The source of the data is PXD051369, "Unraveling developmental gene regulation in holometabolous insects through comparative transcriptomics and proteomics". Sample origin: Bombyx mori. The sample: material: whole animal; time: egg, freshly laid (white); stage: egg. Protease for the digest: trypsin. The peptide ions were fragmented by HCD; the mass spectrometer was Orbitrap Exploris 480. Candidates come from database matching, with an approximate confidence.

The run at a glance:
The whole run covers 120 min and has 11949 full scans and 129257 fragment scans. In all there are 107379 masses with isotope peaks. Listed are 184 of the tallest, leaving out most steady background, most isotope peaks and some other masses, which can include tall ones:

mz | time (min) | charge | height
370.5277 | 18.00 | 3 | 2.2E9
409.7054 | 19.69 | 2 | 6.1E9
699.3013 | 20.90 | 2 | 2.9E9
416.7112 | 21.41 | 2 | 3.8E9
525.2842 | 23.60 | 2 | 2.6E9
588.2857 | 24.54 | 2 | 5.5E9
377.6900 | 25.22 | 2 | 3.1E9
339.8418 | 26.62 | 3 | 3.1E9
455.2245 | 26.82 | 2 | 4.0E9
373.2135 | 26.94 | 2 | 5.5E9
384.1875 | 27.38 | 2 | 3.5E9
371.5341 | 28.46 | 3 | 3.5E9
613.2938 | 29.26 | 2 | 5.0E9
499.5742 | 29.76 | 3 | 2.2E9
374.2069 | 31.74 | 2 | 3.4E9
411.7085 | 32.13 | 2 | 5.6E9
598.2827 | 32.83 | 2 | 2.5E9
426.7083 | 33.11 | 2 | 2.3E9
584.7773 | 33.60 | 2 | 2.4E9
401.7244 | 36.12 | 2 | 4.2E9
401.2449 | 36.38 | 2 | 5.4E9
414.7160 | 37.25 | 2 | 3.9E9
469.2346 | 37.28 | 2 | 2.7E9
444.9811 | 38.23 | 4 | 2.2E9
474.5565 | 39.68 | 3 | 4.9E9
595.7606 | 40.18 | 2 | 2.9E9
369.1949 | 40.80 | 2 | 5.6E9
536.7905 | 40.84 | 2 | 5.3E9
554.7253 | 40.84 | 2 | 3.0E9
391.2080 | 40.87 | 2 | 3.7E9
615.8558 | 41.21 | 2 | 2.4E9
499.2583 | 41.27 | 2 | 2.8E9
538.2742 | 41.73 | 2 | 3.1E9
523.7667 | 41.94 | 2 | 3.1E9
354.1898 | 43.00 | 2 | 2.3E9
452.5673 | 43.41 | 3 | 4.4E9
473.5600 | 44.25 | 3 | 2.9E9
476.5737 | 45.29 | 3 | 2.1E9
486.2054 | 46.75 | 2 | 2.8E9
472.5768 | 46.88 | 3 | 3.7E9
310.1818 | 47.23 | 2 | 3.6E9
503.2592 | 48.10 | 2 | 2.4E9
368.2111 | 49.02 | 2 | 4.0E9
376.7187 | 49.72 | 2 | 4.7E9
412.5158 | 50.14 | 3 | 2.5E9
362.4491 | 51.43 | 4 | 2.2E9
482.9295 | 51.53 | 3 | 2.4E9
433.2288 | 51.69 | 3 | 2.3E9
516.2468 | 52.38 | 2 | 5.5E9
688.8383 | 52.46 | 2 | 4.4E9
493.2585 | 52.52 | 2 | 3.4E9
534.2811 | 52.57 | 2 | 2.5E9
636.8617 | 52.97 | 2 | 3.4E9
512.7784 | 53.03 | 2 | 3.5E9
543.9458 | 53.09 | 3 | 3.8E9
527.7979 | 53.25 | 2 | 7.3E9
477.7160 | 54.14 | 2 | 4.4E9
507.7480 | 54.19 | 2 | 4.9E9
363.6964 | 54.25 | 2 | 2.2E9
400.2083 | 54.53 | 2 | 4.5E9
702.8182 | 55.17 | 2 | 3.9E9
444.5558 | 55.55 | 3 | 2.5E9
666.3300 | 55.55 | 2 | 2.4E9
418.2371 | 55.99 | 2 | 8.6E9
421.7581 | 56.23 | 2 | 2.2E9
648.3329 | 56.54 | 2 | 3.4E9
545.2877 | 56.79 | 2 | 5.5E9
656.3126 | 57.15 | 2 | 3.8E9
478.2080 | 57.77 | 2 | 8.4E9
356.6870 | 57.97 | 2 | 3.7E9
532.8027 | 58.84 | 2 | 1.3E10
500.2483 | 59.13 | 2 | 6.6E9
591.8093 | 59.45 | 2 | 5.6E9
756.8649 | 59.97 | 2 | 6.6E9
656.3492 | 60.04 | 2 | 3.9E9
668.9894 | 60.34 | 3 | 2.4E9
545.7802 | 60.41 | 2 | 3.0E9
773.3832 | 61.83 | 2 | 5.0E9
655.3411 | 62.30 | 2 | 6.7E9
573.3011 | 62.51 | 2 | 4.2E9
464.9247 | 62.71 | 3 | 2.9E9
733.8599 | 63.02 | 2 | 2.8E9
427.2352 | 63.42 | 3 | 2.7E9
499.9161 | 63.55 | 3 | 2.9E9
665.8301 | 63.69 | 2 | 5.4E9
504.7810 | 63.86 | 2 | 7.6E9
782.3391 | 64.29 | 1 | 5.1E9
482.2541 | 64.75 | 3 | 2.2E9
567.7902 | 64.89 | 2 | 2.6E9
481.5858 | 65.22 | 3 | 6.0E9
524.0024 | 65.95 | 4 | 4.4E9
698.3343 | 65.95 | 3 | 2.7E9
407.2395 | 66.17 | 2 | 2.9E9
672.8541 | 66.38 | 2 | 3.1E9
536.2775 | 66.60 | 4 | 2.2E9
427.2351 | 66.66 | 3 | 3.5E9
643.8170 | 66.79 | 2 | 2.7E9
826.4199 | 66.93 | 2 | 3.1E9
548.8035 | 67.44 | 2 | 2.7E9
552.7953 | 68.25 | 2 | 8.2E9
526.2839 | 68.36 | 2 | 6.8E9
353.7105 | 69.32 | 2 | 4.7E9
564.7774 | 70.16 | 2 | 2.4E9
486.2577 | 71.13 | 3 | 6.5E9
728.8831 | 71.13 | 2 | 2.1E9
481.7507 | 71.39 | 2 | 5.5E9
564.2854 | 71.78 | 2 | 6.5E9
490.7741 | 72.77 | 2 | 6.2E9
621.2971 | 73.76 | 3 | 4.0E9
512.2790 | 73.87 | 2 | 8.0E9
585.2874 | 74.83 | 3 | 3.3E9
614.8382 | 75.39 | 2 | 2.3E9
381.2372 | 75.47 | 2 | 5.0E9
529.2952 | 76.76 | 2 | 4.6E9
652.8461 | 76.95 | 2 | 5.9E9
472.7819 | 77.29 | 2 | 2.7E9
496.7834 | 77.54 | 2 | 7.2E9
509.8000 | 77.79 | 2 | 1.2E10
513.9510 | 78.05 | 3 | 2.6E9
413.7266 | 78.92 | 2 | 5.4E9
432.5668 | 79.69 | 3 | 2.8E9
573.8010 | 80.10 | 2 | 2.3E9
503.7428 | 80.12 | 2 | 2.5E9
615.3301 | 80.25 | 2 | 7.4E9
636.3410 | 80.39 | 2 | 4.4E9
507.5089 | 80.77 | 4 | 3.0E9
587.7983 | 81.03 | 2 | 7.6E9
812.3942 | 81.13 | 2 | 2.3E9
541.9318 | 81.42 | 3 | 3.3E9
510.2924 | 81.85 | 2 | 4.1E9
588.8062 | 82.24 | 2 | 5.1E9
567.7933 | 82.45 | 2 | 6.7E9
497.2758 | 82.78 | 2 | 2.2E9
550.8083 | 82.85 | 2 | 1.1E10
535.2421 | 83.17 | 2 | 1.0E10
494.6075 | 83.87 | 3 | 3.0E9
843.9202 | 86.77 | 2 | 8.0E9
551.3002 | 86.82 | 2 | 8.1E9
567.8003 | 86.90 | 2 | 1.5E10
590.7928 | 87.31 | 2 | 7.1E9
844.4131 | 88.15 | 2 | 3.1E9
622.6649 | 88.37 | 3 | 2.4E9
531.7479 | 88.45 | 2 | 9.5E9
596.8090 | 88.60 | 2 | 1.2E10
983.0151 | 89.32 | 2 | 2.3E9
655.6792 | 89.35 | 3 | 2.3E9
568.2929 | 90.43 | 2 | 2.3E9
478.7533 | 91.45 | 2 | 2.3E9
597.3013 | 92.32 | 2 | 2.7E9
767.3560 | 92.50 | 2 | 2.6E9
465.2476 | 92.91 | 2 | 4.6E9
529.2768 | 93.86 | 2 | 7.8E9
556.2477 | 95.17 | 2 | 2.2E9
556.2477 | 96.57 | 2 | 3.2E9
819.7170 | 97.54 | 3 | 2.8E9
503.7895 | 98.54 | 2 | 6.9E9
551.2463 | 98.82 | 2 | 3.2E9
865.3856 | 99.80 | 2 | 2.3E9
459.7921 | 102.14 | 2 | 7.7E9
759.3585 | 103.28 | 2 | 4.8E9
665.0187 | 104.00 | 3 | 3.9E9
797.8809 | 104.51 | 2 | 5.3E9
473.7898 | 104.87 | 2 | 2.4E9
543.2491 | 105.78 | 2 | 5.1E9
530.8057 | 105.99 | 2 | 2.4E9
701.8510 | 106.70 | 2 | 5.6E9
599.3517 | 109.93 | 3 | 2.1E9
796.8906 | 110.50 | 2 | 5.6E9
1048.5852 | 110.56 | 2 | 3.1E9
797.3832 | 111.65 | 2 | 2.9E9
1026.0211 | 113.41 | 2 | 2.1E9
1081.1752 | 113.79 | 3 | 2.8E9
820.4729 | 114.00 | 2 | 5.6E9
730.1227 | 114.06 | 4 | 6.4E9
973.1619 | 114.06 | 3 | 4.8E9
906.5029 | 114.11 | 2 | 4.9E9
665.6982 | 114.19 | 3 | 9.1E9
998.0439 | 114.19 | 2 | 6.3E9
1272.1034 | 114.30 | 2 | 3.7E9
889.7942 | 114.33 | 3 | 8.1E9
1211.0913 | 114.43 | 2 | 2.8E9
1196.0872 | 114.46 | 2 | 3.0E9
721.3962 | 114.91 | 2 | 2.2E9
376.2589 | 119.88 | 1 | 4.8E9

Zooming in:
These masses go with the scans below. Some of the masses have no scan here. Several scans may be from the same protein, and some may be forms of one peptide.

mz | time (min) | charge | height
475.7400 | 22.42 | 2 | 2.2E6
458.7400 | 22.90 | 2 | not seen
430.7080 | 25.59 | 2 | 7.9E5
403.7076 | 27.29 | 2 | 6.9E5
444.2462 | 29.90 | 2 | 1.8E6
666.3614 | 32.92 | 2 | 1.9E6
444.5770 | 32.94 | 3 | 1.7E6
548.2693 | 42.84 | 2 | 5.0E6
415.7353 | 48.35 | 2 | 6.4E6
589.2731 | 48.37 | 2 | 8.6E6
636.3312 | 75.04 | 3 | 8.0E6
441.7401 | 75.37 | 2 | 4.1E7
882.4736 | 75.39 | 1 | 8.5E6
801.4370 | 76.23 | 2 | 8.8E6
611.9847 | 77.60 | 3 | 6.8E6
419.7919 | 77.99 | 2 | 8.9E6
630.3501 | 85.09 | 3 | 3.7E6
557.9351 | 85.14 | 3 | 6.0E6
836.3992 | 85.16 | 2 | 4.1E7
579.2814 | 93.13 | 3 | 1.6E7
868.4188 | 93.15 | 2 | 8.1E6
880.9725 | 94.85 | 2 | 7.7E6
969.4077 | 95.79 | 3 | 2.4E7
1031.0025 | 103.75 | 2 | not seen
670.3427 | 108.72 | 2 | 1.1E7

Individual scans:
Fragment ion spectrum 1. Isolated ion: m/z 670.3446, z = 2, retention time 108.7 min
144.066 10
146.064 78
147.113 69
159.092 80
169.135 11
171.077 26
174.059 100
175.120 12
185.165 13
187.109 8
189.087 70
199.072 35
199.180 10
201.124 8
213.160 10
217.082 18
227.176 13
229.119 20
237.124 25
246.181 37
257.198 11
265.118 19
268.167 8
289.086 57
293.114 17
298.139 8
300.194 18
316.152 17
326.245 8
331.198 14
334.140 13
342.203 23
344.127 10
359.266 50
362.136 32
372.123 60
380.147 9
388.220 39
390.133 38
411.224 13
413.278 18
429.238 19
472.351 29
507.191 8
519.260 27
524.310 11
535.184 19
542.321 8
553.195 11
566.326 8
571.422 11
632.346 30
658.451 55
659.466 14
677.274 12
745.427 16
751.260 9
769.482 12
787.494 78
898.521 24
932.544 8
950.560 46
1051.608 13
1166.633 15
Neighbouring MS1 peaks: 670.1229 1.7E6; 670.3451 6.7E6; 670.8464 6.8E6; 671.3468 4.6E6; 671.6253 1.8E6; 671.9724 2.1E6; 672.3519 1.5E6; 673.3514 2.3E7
Top hit: [Acetyl]-MDTYESVILVK
Match probability: 99%
Could also be: none
Protein: NECAP PHear domain-containing protein (A0A8R2LX44)
Marked peaks: y1 147.113, y2 246.181, y3 359.266, y4 472.351, y5 571.422, y6 658.451, y7 787.494, y8 950.560, y9 1051.608, y10 1166.633, b1 174.059, b2 289.086, b3 390.133, b4 553.195, y7-H2O 769.482, y8-H2O 932.544, b3-H2O 372.123, b4-H2O 535.184, b6-H2O 751.260, a1 146.064, a3 362.136, int. VI-CO 185.165, int. SV 187.109, int. DT-CO 189.087, int. DT-H2O 199.072, int. IL-CO 199.180, int. VI 213.160, int. DT 217.082, int. IL 227.176, int. TY-CO 237.124, int. TY 265.118, int. YE 293.114, int. ESV-H2O 298.139, int. SVI 300.194, int. ESV 316.152, int. VIL 326.245, int. DTY 380.147, int. SVIL 413.278, int. ESVI 429.238
Further peaks fit a co-eluting peptide: KKPVALLMHGLLGSADDWLLMGPSK [z=4] - b2 257.198, y3 331.198, y4 388.220, y5 519.260, y6 632.346, y7 745.427

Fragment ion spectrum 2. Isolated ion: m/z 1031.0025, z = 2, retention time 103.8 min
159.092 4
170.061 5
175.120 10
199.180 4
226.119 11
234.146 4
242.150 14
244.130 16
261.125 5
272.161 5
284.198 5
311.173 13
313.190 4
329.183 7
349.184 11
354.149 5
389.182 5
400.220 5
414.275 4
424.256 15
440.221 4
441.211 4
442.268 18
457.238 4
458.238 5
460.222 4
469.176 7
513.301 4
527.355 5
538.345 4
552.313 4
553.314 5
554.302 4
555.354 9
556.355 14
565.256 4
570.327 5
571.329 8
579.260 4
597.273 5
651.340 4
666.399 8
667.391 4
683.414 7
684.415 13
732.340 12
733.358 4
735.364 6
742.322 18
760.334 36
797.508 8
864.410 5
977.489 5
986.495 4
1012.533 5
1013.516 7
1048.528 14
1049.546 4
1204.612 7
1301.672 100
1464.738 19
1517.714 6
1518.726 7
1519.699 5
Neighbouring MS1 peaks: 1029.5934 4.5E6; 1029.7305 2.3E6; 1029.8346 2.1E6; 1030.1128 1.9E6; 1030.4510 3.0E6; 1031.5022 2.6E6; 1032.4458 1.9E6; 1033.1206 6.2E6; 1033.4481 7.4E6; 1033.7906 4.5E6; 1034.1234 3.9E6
Top hit: C[Pyro-carbamidomethyl]PIDKYPGVALEAVTDSSR
Match probability: 70%
Could also be: none
Protein: NECAP PHear domain-containing protein (A0A8R2LX44), if the peptide is right
Marked peaks: y1 175.120, y3 349.184, y5 565.256, y7 735.364, y8 864.410, y9 977.489, y10 1048.528, y12 1204.612, y13 1301.672, y13++ 651.340, y14 1464.738, b3 354.149, b4 469.176, b5 597.273, b6 760.334, b5-H2O 579.260, b6-H2O 742.322, a6 732.340, int. DK 244.130, int. YP 261.125, int. AVT 272.161, int. VAL 284.198

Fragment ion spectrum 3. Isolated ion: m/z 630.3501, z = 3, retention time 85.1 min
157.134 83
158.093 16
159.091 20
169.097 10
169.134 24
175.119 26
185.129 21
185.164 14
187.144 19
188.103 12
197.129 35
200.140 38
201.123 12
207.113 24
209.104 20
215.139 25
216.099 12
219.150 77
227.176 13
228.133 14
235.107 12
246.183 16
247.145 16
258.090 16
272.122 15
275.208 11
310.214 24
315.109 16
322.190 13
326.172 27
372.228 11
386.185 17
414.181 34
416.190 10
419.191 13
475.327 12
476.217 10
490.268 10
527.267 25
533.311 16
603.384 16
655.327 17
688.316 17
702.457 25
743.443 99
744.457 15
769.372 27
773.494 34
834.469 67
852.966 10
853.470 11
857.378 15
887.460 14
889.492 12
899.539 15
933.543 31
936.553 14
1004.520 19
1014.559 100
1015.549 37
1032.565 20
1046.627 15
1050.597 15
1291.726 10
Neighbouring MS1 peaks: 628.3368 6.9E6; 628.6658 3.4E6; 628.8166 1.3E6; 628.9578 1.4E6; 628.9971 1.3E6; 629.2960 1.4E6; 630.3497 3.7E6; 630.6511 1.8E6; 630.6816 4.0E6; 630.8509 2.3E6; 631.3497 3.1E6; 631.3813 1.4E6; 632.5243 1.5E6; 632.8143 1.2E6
Top hit: AIPC[Carbamidomethyl]GVLQNYAVQSLKK
Match probability: 99%
Could also be: none
Protein: Uncharacterized protein (A0A8R1WPT2)
Marked peaks: y2 275.208, y4 475.327, y5 603.384, y6 702.457, y7 773.494, y8 936.553, y9 1050.597, y11 1291.726, y15++ 852.966, b2 185.129, y9-H2O 1032.565, a2 157.134, y15++ 13C 853.470

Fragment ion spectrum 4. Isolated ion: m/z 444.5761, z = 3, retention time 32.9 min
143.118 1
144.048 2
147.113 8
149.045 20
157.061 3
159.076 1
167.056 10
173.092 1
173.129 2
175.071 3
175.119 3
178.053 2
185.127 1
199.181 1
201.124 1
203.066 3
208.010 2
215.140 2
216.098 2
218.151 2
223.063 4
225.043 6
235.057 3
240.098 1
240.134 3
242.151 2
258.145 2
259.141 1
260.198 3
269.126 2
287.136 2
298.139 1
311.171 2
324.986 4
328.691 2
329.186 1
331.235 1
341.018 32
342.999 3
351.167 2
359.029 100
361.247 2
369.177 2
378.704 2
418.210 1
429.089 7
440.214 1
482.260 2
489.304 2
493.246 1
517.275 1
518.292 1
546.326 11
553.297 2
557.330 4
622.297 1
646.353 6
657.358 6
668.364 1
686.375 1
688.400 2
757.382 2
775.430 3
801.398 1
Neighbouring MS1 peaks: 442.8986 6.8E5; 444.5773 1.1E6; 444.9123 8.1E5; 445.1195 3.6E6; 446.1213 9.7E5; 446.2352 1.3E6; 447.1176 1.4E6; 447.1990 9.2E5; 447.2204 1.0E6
Top hit: EKELASQGGATLK
Match probability: 90%
Could also be: none
Protein: Small VCP/p97-interacting protein (101744609, A0A8R2AML0)
Marked peaks: y1 147.113, y2 260.198, y3 361.247, y5 489.304, y6 546.326, b2 258.145, y7-NH3 657.358, y7-H2O++ 328.691, y7-NH3++ 329.186, b2-H2O 240.134, b3-H2O 369.177, b4-H2O 482.260, b5-H2O 553.297
Further peaks fit a co-eluting peptide: SDEPEALK [z=2] - b2 203.066, y3 331.235, y5 557.330, y6 686.375, y7 801.398

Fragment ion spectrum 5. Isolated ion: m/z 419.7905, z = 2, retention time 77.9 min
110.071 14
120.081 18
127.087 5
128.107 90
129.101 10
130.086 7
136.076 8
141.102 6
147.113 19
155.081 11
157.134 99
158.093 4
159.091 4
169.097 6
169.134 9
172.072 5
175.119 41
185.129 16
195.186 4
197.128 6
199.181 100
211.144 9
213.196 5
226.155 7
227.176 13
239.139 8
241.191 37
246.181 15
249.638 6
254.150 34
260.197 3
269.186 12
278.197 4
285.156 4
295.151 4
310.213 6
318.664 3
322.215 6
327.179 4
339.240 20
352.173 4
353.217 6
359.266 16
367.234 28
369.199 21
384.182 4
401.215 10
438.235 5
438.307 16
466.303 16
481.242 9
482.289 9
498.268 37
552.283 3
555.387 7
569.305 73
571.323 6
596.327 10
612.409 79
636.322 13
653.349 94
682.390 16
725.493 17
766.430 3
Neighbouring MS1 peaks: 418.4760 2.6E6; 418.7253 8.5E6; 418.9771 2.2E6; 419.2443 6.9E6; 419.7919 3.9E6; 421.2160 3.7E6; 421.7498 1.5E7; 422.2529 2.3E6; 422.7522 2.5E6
Top hit: LIGPVLVK
Match probability: 90%
Could also be: none
Protein: Probable prefoldin subunit 6 (692882, Q2F5Z8)
Marked peaks: y1 147.113, y2 246.181, y3 359.266, y5 555.387, y5++ 278.197, y6 612.409, y7 725.493, b2 227.176, y1-NH3 130.086, a2 199.181, int. GPV 254.150, int. PVL 310.213, int. IGPV 367.234

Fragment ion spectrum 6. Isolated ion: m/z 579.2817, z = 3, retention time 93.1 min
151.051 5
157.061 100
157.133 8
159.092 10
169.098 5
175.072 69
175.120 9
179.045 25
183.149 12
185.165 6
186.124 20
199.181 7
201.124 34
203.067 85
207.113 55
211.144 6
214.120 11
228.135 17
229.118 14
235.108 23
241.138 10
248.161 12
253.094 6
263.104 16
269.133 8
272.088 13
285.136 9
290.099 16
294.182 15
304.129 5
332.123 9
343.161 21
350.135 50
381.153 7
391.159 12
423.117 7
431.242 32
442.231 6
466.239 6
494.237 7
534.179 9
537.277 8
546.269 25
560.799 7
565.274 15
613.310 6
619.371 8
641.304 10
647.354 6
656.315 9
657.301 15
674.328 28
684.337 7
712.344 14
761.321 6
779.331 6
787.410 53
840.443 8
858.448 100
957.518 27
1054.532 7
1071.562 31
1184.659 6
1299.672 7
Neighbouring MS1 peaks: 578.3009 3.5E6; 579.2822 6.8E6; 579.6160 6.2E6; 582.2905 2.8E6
Top hit: SDSFDLNVALQDHFK
Match probability: 99%
Could also be: none
Protein: NECAP PHear domain-containing protein (A0A8R2LX44)
Marked peaks: y2 294.182, y3 431.242, y4 546.269, y5 674.328, y6 787.410, y7 858.448, y8 957.518, y9 1071.562, y11 1299.672, b2 203.067, b3 290.099, y5-H2O 656.315, y5-NH3 657.301, y7-H2O 840.443, y9-NH3 1054.532, b3-H2O 272.088, a2 175.072, int. NV-CO 186.124, int. DL-CO 201.124, int. SF-CO 207.113, int. NV 214.120, int. LN 228.135, int. DL 229.118, int. SF 235.108, int. DH 253.094, int. FD 263.104, int. HF 285.136, int. DSF-H2O 332.123, int. DLN 343.161, int. DSF 350.135, int. QDH 381.153, int. DLNV 442.231, int. LQDH 494.237

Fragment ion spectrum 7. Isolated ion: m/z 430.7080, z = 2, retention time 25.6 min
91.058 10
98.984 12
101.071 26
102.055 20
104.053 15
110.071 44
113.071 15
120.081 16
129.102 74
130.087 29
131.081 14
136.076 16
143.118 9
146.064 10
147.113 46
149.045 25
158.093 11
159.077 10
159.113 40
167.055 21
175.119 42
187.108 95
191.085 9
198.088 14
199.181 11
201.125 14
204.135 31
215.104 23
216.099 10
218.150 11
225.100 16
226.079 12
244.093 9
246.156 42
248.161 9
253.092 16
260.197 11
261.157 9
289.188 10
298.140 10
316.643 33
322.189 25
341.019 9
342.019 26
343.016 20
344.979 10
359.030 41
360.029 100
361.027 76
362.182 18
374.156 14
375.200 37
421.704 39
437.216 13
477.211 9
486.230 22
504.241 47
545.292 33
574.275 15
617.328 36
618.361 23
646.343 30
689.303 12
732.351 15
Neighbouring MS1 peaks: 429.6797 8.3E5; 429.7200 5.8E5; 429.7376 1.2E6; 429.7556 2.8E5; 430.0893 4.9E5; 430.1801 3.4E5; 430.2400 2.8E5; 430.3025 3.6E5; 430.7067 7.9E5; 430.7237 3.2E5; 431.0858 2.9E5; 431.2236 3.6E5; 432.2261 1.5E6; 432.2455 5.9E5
Top hit: QDLEEAR
Match probability: 98%
Could also be: none
Protein: Probable prefoldin subunit 6 (692882, Q2F5Z8)
Marked peaks: y1 175.119, y2 246.156, y3 375.200, y4 504.241, y5 617.328, y6 732.351, b2 244.093, y1-NH3 158.093, y4-H2O 486.230, b2-H2O 226.079, a1 101.071, a2 216.099, parent-H2O++ 421.704, imm. E 102.055

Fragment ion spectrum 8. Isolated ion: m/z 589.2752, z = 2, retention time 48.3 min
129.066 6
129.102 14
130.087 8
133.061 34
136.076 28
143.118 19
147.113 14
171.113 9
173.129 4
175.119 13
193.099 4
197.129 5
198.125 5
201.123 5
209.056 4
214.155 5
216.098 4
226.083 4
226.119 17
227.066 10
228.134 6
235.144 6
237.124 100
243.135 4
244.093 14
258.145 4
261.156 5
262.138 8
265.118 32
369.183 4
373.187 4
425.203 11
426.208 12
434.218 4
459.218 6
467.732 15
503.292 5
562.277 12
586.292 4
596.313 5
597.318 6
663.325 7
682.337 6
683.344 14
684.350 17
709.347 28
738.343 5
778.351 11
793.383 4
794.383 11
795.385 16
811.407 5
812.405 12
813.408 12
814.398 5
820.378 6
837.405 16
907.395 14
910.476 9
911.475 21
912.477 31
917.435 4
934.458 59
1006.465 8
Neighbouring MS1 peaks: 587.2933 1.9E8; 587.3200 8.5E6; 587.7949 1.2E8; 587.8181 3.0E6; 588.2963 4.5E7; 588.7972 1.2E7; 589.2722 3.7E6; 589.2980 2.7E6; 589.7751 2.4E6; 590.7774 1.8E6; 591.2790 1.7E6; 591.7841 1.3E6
Top hit: DQPQFQQMR
Match probability: 99%
Could also be: none
Protein: UV excision repair protein RAD23 (100328606, D2CZY1)
Marked peaks: y1 175.119, y3 434.218, y4 562.277, y5 709.347, y6 837.405, y7 934.458, y7++ 467.732, b2 244.093, y6-NH3 820.378, y7-NH3 917.435, y7-NH3++ 459.218, b2-H2O 226.083, b2-NH3 227.066, a2 216.098, int. PQF 373.187

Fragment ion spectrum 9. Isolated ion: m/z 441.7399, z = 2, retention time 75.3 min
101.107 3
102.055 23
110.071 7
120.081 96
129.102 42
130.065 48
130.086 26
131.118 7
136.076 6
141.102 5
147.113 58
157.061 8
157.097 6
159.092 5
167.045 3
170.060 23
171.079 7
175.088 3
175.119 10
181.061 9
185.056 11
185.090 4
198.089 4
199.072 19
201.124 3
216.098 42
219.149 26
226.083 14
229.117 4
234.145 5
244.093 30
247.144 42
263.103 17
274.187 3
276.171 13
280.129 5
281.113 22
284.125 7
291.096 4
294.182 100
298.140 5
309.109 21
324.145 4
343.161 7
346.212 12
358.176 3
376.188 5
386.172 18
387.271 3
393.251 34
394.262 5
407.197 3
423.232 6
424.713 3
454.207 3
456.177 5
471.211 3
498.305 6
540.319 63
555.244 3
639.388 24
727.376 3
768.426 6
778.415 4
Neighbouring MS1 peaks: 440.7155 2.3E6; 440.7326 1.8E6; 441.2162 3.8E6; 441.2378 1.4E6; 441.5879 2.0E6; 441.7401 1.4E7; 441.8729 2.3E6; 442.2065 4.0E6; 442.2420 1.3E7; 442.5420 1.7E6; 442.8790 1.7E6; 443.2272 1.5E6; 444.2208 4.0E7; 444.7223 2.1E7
Top hit: NEVFVFK
Match probability: 99%
Could also be: none
Protein: NECAP PHear domain-containing protein (A0A8R2LX44)
Marked peaks: y1 147.113, y2 294.182, y3 393.251, y4 540.319, y5 639.388, y6 768.426, b2 244.093, b3 343.161, y1-H2O 129.102, y1-NH3 130.086, y2-H2O 276.171, b2-H2O 226.083, a2 216.098, int. EV-CO 201.124, int. VF-CO 219.149, int. EV 229.117, int. VF 247.144, int. VFV 346.212, int. EVF-H2O 358.176, int. EVF 376.188, imm. K 101.107, imm. E 102.055, imm. F 120.081

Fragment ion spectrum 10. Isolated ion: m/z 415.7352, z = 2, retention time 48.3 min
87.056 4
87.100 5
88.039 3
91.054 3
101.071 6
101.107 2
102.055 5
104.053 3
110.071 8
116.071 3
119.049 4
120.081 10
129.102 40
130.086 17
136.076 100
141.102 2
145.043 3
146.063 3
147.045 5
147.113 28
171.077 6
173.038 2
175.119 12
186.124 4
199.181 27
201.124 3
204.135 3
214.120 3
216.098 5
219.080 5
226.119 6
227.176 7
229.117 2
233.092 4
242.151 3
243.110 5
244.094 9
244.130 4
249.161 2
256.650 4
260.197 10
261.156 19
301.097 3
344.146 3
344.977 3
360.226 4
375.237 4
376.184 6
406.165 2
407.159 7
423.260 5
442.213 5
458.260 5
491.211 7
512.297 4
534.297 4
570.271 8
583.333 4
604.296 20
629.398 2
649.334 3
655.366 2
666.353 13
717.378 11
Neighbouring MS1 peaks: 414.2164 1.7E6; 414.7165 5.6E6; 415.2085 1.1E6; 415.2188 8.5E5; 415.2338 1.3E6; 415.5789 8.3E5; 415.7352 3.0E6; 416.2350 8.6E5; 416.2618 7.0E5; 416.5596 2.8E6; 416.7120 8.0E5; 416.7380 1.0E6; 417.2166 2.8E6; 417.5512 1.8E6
Top hit: ILLDDNK
Match probability: 98%
Could also be: none
Protein: UV excision repair protein RAD23 (100328606, D2CZY1)
Marked peaks: y1 147.113, y2 261.156, y3 376.184, y4 491.211, y5 604.296, y6 717.378, b2 227.176, y1-H2O 129.102, y1-NH3 130.086, y2-NH3 244.130, b6-H2O 666.353, a2 199.181, int. LDD 344.146, imm. N 87.056, imm. D 88.039, imm. K 101.107

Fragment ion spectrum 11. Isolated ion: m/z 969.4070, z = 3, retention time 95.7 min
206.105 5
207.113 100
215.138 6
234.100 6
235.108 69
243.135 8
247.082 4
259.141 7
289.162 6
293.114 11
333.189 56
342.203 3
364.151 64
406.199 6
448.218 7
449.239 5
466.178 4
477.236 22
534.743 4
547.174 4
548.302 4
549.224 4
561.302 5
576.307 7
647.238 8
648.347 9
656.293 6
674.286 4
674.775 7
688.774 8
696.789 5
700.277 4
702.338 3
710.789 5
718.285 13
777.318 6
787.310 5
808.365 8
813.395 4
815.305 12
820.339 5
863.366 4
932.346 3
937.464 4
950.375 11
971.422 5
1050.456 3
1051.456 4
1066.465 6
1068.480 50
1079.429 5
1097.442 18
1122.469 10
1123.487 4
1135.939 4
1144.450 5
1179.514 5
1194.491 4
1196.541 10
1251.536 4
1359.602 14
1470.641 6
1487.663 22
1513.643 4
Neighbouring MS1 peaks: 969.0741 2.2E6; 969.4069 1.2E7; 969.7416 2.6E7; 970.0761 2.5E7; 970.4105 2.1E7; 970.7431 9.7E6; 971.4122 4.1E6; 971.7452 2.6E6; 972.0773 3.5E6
Top hit: unidentified

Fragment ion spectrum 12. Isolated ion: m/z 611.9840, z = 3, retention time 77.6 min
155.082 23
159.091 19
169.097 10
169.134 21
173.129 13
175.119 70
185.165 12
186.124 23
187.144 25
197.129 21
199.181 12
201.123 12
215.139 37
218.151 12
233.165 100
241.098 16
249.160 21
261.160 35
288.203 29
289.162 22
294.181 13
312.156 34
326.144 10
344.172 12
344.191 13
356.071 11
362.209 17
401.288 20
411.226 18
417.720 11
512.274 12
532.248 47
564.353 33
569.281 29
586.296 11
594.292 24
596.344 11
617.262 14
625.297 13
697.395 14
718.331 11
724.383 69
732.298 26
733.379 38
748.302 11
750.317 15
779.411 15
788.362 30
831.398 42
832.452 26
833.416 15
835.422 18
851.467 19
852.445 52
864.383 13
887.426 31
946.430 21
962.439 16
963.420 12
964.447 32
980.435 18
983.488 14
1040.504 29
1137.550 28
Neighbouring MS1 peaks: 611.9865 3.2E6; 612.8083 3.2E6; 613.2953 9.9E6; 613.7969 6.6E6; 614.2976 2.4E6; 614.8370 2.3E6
Top hit: GKPVDVTPGMQC[Carbamidomethyl]YIIR
Match probability: 99%
Could also be: none
Protein: Uncharacterized protein (A0A8R1WPT2)
Marked peaks: y1 175.119, y2 288.203, y3 401.288, y4 564.353, y5 724.383, y6 852.445, y7 983.488, y8 1040.504, y9 1137.550, y9++ 569.281, b2 186.124, b6 596.344, b7 697.395, b9 851.467, y6-NH3 835.422, y12-NH3++ 718.331, b2-NH3 169.097, b9-NH3++ 417.720, int. PVD 312.156, int. PVDV 411.226, int. PVDVT 512.274

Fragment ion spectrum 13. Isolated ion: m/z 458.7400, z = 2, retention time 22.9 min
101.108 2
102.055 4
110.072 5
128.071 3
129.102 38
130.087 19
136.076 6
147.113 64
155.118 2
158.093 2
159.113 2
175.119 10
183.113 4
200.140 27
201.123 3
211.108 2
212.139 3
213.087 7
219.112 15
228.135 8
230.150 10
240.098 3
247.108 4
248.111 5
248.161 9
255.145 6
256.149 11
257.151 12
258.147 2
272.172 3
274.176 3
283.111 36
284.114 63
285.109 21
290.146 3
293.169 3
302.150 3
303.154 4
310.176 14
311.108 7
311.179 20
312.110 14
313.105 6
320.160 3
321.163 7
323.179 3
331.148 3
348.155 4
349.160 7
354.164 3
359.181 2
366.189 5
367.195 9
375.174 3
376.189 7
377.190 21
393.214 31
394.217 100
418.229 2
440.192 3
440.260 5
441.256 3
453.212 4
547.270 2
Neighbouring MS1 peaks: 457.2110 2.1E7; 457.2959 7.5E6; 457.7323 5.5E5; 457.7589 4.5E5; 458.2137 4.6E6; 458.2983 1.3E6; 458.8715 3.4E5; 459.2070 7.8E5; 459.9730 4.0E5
Top hit: QQIEAAEK
Match probability: 90%
Could also be: none
Protein: Small VCP/p97-interacting protein (101744609, A0A8R2AML0)
Marked peaks: y1 147.113, y4 418.229, y5 547.270, y1-H2O 129.102, y1-NH3 130.087, y2-H2O 258.147, b2-NH3 240.098, imm. K 101.108, imm. E 102.055

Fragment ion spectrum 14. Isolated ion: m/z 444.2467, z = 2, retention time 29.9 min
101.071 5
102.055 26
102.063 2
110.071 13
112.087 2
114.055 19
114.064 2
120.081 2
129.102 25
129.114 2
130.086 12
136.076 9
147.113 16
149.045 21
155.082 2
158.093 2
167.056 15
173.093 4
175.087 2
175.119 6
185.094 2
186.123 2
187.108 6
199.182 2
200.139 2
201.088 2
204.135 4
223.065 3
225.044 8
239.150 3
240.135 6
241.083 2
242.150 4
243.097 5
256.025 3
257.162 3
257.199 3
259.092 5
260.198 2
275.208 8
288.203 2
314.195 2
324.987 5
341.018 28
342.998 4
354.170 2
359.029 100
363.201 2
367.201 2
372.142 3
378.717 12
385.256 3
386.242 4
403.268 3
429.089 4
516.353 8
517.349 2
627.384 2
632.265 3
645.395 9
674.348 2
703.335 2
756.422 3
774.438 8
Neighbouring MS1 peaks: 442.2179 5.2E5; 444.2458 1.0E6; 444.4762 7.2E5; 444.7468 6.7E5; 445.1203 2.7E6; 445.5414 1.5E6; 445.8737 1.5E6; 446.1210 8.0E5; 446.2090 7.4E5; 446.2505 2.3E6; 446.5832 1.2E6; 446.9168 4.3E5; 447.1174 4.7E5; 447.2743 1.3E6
Top hit: [Acetyl]-AEEIQKK
Match probability: 99%
Could also be: none
Protein: Probable prefoldin subunit 6 (692882, Q2F5Z8)
Marked peaks: y1 147.113, y2 275.208, y3 403.268, y4 516.353, y5 645.395, y6 774.438, b1 114.055, b2 243.097, b3 372.142, y1-H2O 129.102, y1-NH3 130.086, y2-H2O 257.199, y3-H2O 385.256, y3-NH3 386.242, y5-H2O 627.384, y5-H2O++ 314.195, y6-H2O 756.422, y6-H2O++ 378.717, imm. Q 101.071, imm. E 102.055

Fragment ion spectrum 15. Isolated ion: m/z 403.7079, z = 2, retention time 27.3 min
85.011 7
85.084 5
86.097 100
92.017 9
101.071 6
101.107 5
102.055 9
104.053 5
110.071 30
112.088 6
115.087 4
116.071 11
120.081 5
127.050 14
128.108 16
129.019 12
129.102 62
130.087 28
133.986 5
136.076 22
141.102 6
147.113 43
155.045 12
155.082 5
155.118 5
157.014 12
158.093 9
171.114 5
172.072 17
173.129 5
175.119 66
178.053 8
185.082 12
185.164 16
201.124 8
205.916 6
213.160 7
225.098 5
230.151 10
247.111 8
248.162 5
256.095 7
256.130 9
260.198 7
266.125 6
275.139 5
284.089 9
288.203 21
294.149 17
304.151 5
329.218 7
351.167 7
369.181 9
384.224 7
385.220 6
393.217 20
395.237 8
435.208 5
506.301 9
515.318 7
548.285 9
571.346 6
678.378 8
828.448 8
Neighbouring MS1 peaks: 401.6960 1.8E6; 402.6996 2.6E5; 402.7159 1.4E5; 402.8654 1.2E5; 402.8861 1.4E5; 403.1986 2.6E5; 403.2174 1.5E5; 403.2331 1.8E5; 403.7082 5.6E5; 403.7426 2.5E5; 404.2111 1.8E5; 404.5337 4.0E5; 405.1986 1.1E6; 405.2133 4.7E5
Top hit: GNELVM[Oxidation]K
Match probability: 99%
Could also be: none
Protein: NECAP PHear domain-containing protein (A0A8R2LX44)
Marked peaks: y1 147.113, y2 294.149, y3 393.217, y4 506.301, b2 172.072, y1-H2O 129.102, y1-NH3 130.087, y2-CH4SO 230.151, y3-CH4SO 329.218, y5-CH4SO 571.346, b2-NH3 155.045, b3-NH3 284.089, imm. L/I 86.097, imm. K 101.107, imm. E 102.055, imm. M 104.053

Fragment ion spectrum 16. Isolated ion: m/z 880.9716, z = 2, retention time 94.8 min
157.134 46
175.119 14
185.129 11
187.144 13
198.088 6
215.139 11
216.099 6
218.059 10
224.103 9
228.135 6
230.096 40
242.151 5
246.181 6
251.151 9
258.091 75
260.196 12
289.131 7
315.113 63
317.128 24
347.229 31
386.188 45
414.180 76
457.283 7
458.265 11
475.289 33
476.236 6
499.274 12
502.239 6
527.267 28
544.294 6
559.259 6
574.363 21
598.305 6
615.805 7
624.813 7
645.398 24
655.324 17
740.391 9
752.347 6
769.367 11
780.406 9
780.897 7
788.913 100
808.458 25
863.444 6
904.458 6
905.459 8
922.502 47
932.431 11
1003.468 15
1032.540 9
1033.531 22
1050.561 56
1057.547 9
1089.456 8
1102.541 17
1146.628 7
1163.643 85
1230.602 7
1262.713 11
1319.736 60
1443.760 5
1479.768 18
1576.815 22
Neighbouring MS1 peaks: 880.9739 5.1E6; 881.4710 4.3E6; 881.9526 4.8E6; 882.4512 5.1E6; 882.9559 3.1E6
Against scan 3, the neutral mass is about 128.10 Da lighter. Shared peaks include scan 3's b2. Moved by the same mass: that scan's y4 to 347.229 (y3 here), y5 to 475.289 (y4 here), y6 to 574.363 (y5 here), y7 to 645.398 (y6 here), y8 to 808.458 (y7 here).
Top hit: AIPC[Carbamidomethyl]GVLQNYAVQSLK
Match probability: 99%
Could also be: none
Protein: Uncharacterized protein (A0A8R1WPT2)
Marked peaks: y2 260.196, y3 347.229, y4 475.289, y5 574.363, y6 645.398, y7 808.458, y8 922.502, y9 1050.561, y10 1163.643, y11 1262.713, y12 1319.736, y13 1479.768, y13++ 740.391, y14 1576.815, y14++ 788.913, b2 185.129, b6 598.305, y4-H2O 457.283, y4-NH3 458.265, y9-H2O 1032.540, y9-NH3 1033.531, y10-NH3 1146.628, y14-NH3++ 780.406, a2 157.134, int. QS-H2O 198.088, int. QS 216.099, int. C[Carbamidomethyl]G 218.059, int. VQ 228.135, int. PC[Carbamidomethyl]-CO 230.096, int. LQ 242.151, int. PC[Carbamidomethyl] 258.091, int. PC[Carbamidomethyl]G 315.113, int. C[Carbamidomethyl]GV 317.128, int. PC[Carbamidomethyl]GV 414.180, int. PC[Carbamidomethyl]GVL 527.267, int. PC[Carbamidomethyl]GVLQ 655.324

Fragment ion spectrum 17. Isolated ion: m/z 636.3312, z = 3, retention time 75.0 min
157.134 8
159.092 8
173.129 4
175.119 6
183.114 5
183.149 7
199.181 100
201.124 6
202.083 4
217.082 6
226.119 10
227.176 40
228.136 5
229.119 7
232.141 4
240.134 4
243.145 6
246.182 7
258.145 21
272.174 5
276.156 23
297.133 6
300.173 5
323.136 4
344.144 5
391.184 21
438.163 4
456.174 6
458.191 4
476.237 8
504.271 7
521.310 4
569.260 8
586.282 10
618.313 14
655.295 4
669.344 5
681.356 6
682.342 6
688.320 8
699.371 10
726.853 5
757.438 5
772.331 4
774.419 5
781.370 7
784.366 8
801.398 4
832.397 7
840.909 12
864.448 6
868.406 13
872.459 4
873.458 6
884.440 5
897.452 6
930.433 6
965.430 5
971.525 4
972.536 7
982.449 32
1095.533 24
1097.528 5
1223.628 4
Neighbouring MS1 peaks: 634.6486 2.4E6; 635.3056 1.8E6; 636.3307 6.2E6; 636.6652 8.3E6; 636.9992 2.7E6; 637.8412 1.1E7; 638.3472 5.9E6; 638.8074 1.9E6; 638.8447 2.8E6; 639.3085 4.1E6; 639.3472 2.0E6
Top hit: ILLDDNKINSYNIDEK
Match probability: 99%
Could also be: none
Protein: UV excision repair protein RAD23 (100328606, D2CZY1)
Marked peaks: y2 276.156, y3 391.184, y4 504.271, y5 618.313, y6 781.370, y7 868.406, y8 982.449, y9 1095.533, y10 1223.628, y11++ 669.344, y12++ 726.853, y13++ 784.366, y14++ 840.909, y15++ 897.452, b2 227.176, y2-H2O 258.145, y8-NH3 965.430, y14-NH3++ 832.397, a2 199.181, int. LD-CO 201.124, int. NS 202.083, int. IN 228.136, int. LD 229.119, int. NK 243.145, int. LDD 344.144, int. LDDN 458.191

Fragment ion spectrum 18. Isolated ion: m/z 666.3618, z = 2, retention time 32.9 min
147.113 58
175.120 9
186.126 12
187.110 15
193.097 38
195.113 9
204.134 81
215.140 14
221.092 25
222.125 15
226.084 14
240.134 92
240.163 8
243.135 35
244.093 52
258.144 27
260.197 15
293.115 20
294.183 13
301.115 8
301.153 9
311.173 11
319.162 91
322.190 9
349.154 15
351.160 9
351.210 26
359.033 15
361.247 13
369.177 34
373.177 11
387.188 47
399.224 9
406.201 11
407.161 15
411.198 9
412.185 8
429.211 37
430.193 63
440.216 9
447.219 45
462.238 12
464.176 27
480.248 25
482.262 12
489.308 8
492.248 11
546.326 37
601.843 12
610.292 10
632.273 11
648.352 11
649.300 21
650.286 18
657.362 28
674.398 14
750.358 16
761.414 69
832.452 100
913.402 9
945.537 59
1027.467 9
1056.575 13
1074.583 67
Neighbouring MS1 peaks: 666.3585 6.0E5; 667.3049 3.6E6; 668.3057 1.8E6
The same neutral mass as scan 4, at another charge and at about the same time. Recurring here: scan 4's b2, y1, y2, y3, y5 and y6.
Top hit: EKELASQGGATLK
Match probability: 99%
Could also be: none
Protein: Small VCP/p97-interacting protein (101744609, A0A8R2AML0)
Marked peaks: y1 147.113, y2 260.197, y3 361.247, y5 489.308, y6 546.326, y8 761.414, y9 832.452, y10 945.537, y11 1074.583, y12++ 601.843, b2 258.144, b3 387.188, y11-H2O 1056.575, b2-H2O 240.134, b3-H2O 369.177, b4-H2O 482.262, parent-H2O++ 657.362, int. TL 215.140, int. EL 243.135

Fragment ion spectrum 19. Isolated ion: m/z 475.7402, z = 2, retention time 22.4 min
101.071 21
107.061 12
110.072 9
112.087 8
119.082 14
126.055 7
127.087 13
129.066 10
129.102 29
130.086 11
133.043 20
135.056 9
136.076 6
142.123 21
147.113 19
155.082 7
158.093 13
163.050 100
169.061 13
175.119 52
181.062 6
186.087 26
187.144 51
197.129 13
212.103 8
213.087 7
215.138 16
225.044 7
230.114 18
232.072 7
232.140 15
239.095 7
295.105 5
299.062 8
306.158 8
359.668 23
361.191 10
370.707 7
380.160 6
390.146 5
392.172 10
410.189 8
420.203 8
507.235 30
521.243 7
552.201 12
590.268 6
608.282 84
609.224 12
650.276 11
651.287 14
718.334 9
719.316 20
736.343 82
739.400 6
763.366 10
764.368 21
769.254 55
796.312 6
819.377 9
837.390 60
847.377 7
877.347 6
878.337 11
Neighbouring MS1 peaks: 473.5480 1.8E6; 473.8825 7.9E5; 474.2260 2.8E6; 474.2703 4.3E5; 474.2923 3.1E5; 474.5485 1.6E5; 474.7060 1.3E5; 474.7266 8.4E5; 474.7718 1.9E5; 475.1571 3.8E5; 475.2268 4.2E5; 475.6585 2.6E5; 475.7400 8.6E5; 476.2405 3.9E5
Top hit: ITQTSNMR
Match probability: 99%
Could also be: none
Protein: Uncharacterized protein (A0A8R1WPT2)
Marked peaks: y1 175.119, y2 306.158, y3 420.203, y4 507.235, y5 608.282, y6 736.343, y7 837.390, b2 215.138, y1-NH3 158.093, y5-H2O 590.268, y6-H2O 718.334, y6-NH3 719.316, y6-H2O++ 359.668, y7-H2O 819.377, y7-H2O++ 410.189, b2-H2O 197.129, a2 187.144, int. TQ-H2O 212.103, int. TQ 230.114, imm. Q 101.071, imm. R-NH3 112.087

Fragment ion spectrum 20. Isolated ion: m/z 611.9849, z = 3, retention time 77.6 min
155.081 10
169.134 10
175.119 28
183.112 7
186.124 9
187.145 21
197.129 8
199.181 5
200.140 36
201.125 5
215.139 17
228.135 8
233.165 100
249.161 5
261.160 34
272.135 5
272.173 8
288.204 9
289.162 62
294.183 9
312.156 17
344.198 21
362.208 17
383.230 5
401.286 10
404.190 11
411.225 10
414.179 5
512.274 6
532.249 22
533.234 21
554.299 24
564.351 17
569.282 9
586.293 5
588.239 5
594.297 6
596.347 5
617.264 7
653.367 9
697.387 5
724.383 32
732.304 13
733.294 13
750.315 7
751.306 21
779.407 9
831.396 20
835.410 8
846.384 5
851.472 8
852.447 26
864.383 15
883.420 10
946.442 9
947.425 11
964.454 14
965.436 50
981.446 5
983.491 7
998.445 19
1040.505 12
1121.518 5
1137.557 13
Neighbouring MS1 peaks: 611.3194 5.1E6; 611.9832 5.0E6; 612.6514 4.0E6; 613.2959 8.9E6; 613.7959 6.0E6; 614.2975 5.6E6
The same precursor as scan 12 and at about the same time. The peaks in common include that scan's y3, y4, y5, y6, y7, y8, y9 and y9++.
Top hit: GKPVDVTPGMQC[Carbamidomethyl]YIIR
Match probability: 99%
Could also be: none
Protein: Uncharacterized protein (A0A8R1WPT2)
Marked peaks: y1 175.119, y2 288.204, y3 401.286, y4 564.351, y5 724.383, y6 852.447, y7 983.491, y8 1040.505, y9 1137.557, y9++ 569.282, b2 186.124, b6 596.347, b7 697.387, b9 851.472, y6-NH3 835.410, b4-NH3++ 183.112, int. PVD 312.156, int. PVDV 411.225, int. PGMQ 414.179, int. PVDVT 512.274

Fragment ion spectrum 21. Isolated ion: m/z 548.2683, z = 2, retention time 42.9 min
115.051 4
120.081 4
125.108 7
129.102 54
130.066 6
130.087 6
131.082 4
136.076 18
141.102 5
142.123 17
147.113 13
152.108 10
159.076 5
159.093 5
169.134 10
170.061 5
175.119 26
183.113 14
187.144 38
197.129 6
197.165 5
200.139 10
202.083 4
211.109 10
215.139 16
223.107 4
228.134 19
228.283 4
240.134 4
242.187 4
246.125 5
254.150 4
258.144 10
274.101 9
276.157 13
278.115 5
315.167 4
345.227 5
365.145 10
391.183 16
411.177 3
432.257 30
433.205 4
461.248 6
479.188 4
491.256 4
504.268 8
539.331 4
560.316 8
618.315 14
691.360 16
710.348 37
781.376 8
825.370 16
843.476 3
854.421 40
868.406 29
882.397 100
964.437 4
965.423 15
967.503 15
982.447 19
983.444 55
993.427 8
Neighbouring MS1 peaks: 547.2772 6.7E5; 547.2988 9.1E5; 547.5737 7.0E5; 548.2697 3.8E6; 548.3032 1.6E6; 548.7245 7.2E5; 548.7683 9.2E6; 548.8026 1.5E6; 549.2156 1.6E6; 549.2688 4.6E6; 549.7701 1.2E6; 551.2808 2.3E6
Compared with scan 17, this peptide measures about 811.45 Da lighter. Recurring here: scan 17's y2, y3, y4, y5, y6, y7 and y8.
Top hit: INSYNIDEK
Match probability: 99%
Could also be: none
Protein: UV excision repair protein RAD23 (100328606, D2CZY1)
Marked peaks: y1 147.113, y2 276.157, y3 391.183, y4 504.268, y5 618.315, y6 781.376, y7 868.406, y8 982.447, b2 228.134, b3 315.167, y1-H2O 129.102, y1-NH3 130.087, y2-H2O 258.144, y8-H2O 964.437, y8-NH3 965.423, b2-NH3 211.109, a2 200.139, int. NSY 365.145, int. NSYN 479.188, imm. Y 136.076

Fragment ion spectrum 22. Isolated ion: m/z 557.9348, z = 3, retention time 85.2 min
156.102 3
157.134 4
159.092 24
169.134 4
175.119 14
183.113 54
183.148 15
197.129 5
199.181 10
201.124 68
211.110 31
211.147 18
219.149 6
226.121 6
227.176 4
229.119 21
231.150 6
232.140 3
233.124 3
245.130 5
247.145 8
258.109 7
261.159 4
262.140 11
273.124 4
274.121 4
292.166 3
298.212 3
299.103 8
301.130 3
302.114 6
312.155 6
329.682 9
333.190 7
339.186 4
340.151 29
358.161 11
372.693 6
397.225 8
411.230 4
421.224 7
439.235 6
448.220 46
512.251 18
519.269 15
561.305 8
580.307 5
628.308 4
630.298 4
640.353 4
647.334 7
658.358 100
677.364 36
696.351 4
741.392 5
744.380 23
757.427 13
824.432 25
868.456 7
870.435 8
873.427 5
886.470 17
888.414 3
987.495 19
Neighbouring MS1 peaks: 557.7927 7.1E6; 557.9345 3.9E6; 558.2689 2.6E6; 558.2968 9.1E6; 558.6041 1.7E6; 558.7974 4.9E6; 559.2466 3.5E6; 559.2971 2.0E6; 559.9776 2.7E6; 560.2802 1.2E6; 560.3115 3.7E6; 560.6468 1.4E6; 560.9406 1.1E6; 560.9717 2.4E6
Top hit: AADWNLQEPQWTGR
Match probability: 90%
Could also be: none
Protein: NECAP PHear domain-containing protein (A0A8R2LX44)
Marked peaks: y1 175.119, y2 232.140, y3 333.190, y4 519.269, y5 647.334, y6 744.380, y6++ 372.693, y7 873.427, b3 258.109, y5-NH3 630.298, imm. W 159.092
Further peaks fit a co-eluting peptide: EVEVPIWDK [z=2] - b2 229.119, y2 262.140, b3 358.161, y3 448.220, y4 561.305, y5 658.358, y6 757.427, y7 886.470

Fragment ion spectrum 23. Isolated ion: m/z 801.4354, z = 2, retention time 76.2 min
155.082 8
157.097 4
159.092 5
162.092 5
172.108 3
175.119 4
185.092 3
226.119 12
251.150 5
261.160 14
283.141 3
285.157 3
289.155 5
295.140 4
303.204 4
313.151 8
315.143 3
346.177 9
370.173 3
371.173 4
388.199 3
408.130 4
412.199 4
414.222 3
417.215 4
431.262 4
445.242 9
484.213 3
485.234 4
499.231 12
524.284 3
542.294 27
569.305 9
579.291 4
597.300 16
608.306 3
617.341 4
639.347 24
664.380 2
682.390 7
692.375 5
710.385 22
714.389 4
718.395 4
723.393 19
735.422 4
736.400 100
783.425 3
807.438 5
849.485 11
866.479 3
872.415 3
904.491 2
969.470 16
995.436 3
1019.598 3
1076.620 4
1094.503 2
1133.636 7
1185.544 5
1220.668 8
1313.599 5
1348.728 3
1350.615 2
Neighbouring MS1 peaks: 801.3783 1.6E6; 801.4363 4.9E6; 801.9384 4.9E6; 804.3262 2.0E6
Top hit: GVPGASGGGLLPPPPGGSK
Match probability: 99%
Could also be: none
Protein: NECAP PHear domain-containing protein (A0A8R2LX44)
Marked peaks: y5 445.242, y6 542.294, y7 639.347, y8 736.400, y9 849.485, y11 1019.598, y12 1076.620, y13 1133.636, y14 1220.668, y16 1348.728, y17++ 723.393, b2 157.097, b11 866.479, y6-H2O 524.284, y8-H2O 718.395, y17-H2O++ 714.389, int. PG 155.082, int. PGA 226.119, int. GGGL 285.157, int. PGAS 313.151, int. PGASG 370.173

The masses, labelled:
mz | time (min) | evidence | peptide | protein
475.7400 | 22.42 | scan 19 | ITQTSNMR | Uncharacterized protein (A0A8R1WPT2)
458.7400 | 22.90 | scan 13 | QQIEAAEK | Small VCP/p97-interacting protein (A0A8R2AML0)
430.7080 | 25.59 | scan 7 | QDLEEAR | Probable prefoldin subunit 6 (Q2F5Z8)
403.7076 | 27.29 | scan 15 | GNELVM[Oxidation]K | NECAP PHear domain-containing protein (A0A8R2LX44)
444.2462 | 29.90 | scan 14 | [Acetyl]-AEEIQKK | Probable prefoldin subunit 6 (Q2F5Z8)
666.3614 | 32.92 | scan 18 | EKELASQGGATLK | Small VCP/p97-interacting protein (A0A8R2AML0)
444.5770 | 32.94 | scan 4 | EKELASQGGATLK | Small VCP/p97-interacting protein (A0A8R2AML0)
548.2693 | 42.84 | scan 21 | INSYNIDEK | UV excision repair protein RAD23 (D2CZY1)
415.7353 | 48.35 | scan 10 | ILLDDNK | UV excision repair protein RAD23 (D2CZY1)
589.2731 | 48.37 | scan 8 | DQPQFQQMR | UV excision repair protein RAD23 (D2CZY1)
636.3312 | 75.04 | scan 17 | ILLDDNKINSYNIDEK | UV excision repair protein RAD23 (D2CZY1)
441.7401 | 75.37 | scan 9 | NEVFVFK | NECAP PHear domain-containing protein (A0A8R2LX44)
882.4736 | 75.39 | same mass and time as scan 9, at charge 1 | NEVFVFK | NECAP PHear domain-containing protein (A0A8R2LX44)
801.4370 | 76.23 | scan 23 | GVPGASGGGLLPPPPGGSK | NECAP PHear domain-containing protein (A0A8R2LX44)
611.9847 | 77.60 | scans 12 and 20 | GKPVDVTPGMQC[Carbamidomethyl]YIIR | Uncharacterized protein (A0A8R1WPT2)
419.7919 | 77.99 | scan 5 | LIGPVLVK | Probable prefoldin subunit 6 (Q2F5Z8)
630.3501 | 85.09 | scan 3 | AIPC[Carbamidomethyl]GVLQNYAVQSLKK | Uncharacterized protein (A0A8R1WPT2)
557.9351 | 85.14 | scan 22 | AADWNLQEPQWTGR | NECAP PHear domain-containing protein (A0A8R2LX44)
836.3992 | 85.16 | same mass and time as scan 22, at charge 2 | AADWNLQEPQWTGR | NECAP PHear domain-containing protein (A0A8R2LX44)
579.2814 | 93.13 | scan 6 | SDSFDLNVALQDHFK | NECAP PHear domain-containing protein (A0A8R2LX44)
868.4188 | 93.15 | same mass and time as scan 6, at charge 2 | SDSFDLNVALQDHFK | NECAP PHear domain-containing protein (A0A8R2LX44)
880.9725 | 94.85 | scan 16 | AIPC[Carbamidomethyl]GVLQNYAVQSLK | Uncharacterized protein (A0A8R1WPT2)
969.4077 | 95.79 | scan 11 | no label | -
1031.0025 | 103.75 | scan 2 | C[Pyro-carbamidomethyl]PIDKYPGVALEAVTDSSR (uncertain) | NECAP PHear domain-containing protein (A0A8R2LX44), if the peptide is right
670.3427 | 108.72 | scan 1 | [Acetyl]-MDTYESVILVK | NECAP PHear domain-containing protein (A0A8R2LX44)

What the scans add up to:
- Scans 1, 6, 9, 15, 22 and 23: 6 peptides of NECAP PHear domain-containing protein (A0A8R2LX44). These scans cover residues 1-18, 30-43, 50-56, 111-125 and 171-189 of its 239 residues. Scan 2 may belong here too.
- Scans 3, 12, 16, 19 and 20: 4 peptides of Uncharacterized protein (A0A8R1WPT2). These scans cover residues 340-363 and 365-381 of its 403 residues.
- Scans 4, 13 and 18: 2 peptides of Small VCP/p97-interacting protein (101744609, A0A8R2AML0). These scans cover residues 26-33 and 63-75 of its 79 residues.
- Scans 5, 7 and 14: 3 peptides of Probable prefoldin subunit 6 (692882, Q2F5Z8). These scans cover residues 2-8 and 59-73 of its 122 residues.
- Scans 8, 10, 17 and 21: 4 peptides of UV excision repair protein RAD23 (100328606, D2CZY1). These scans cover residues 51-66 and 198-206 of its 324 residues.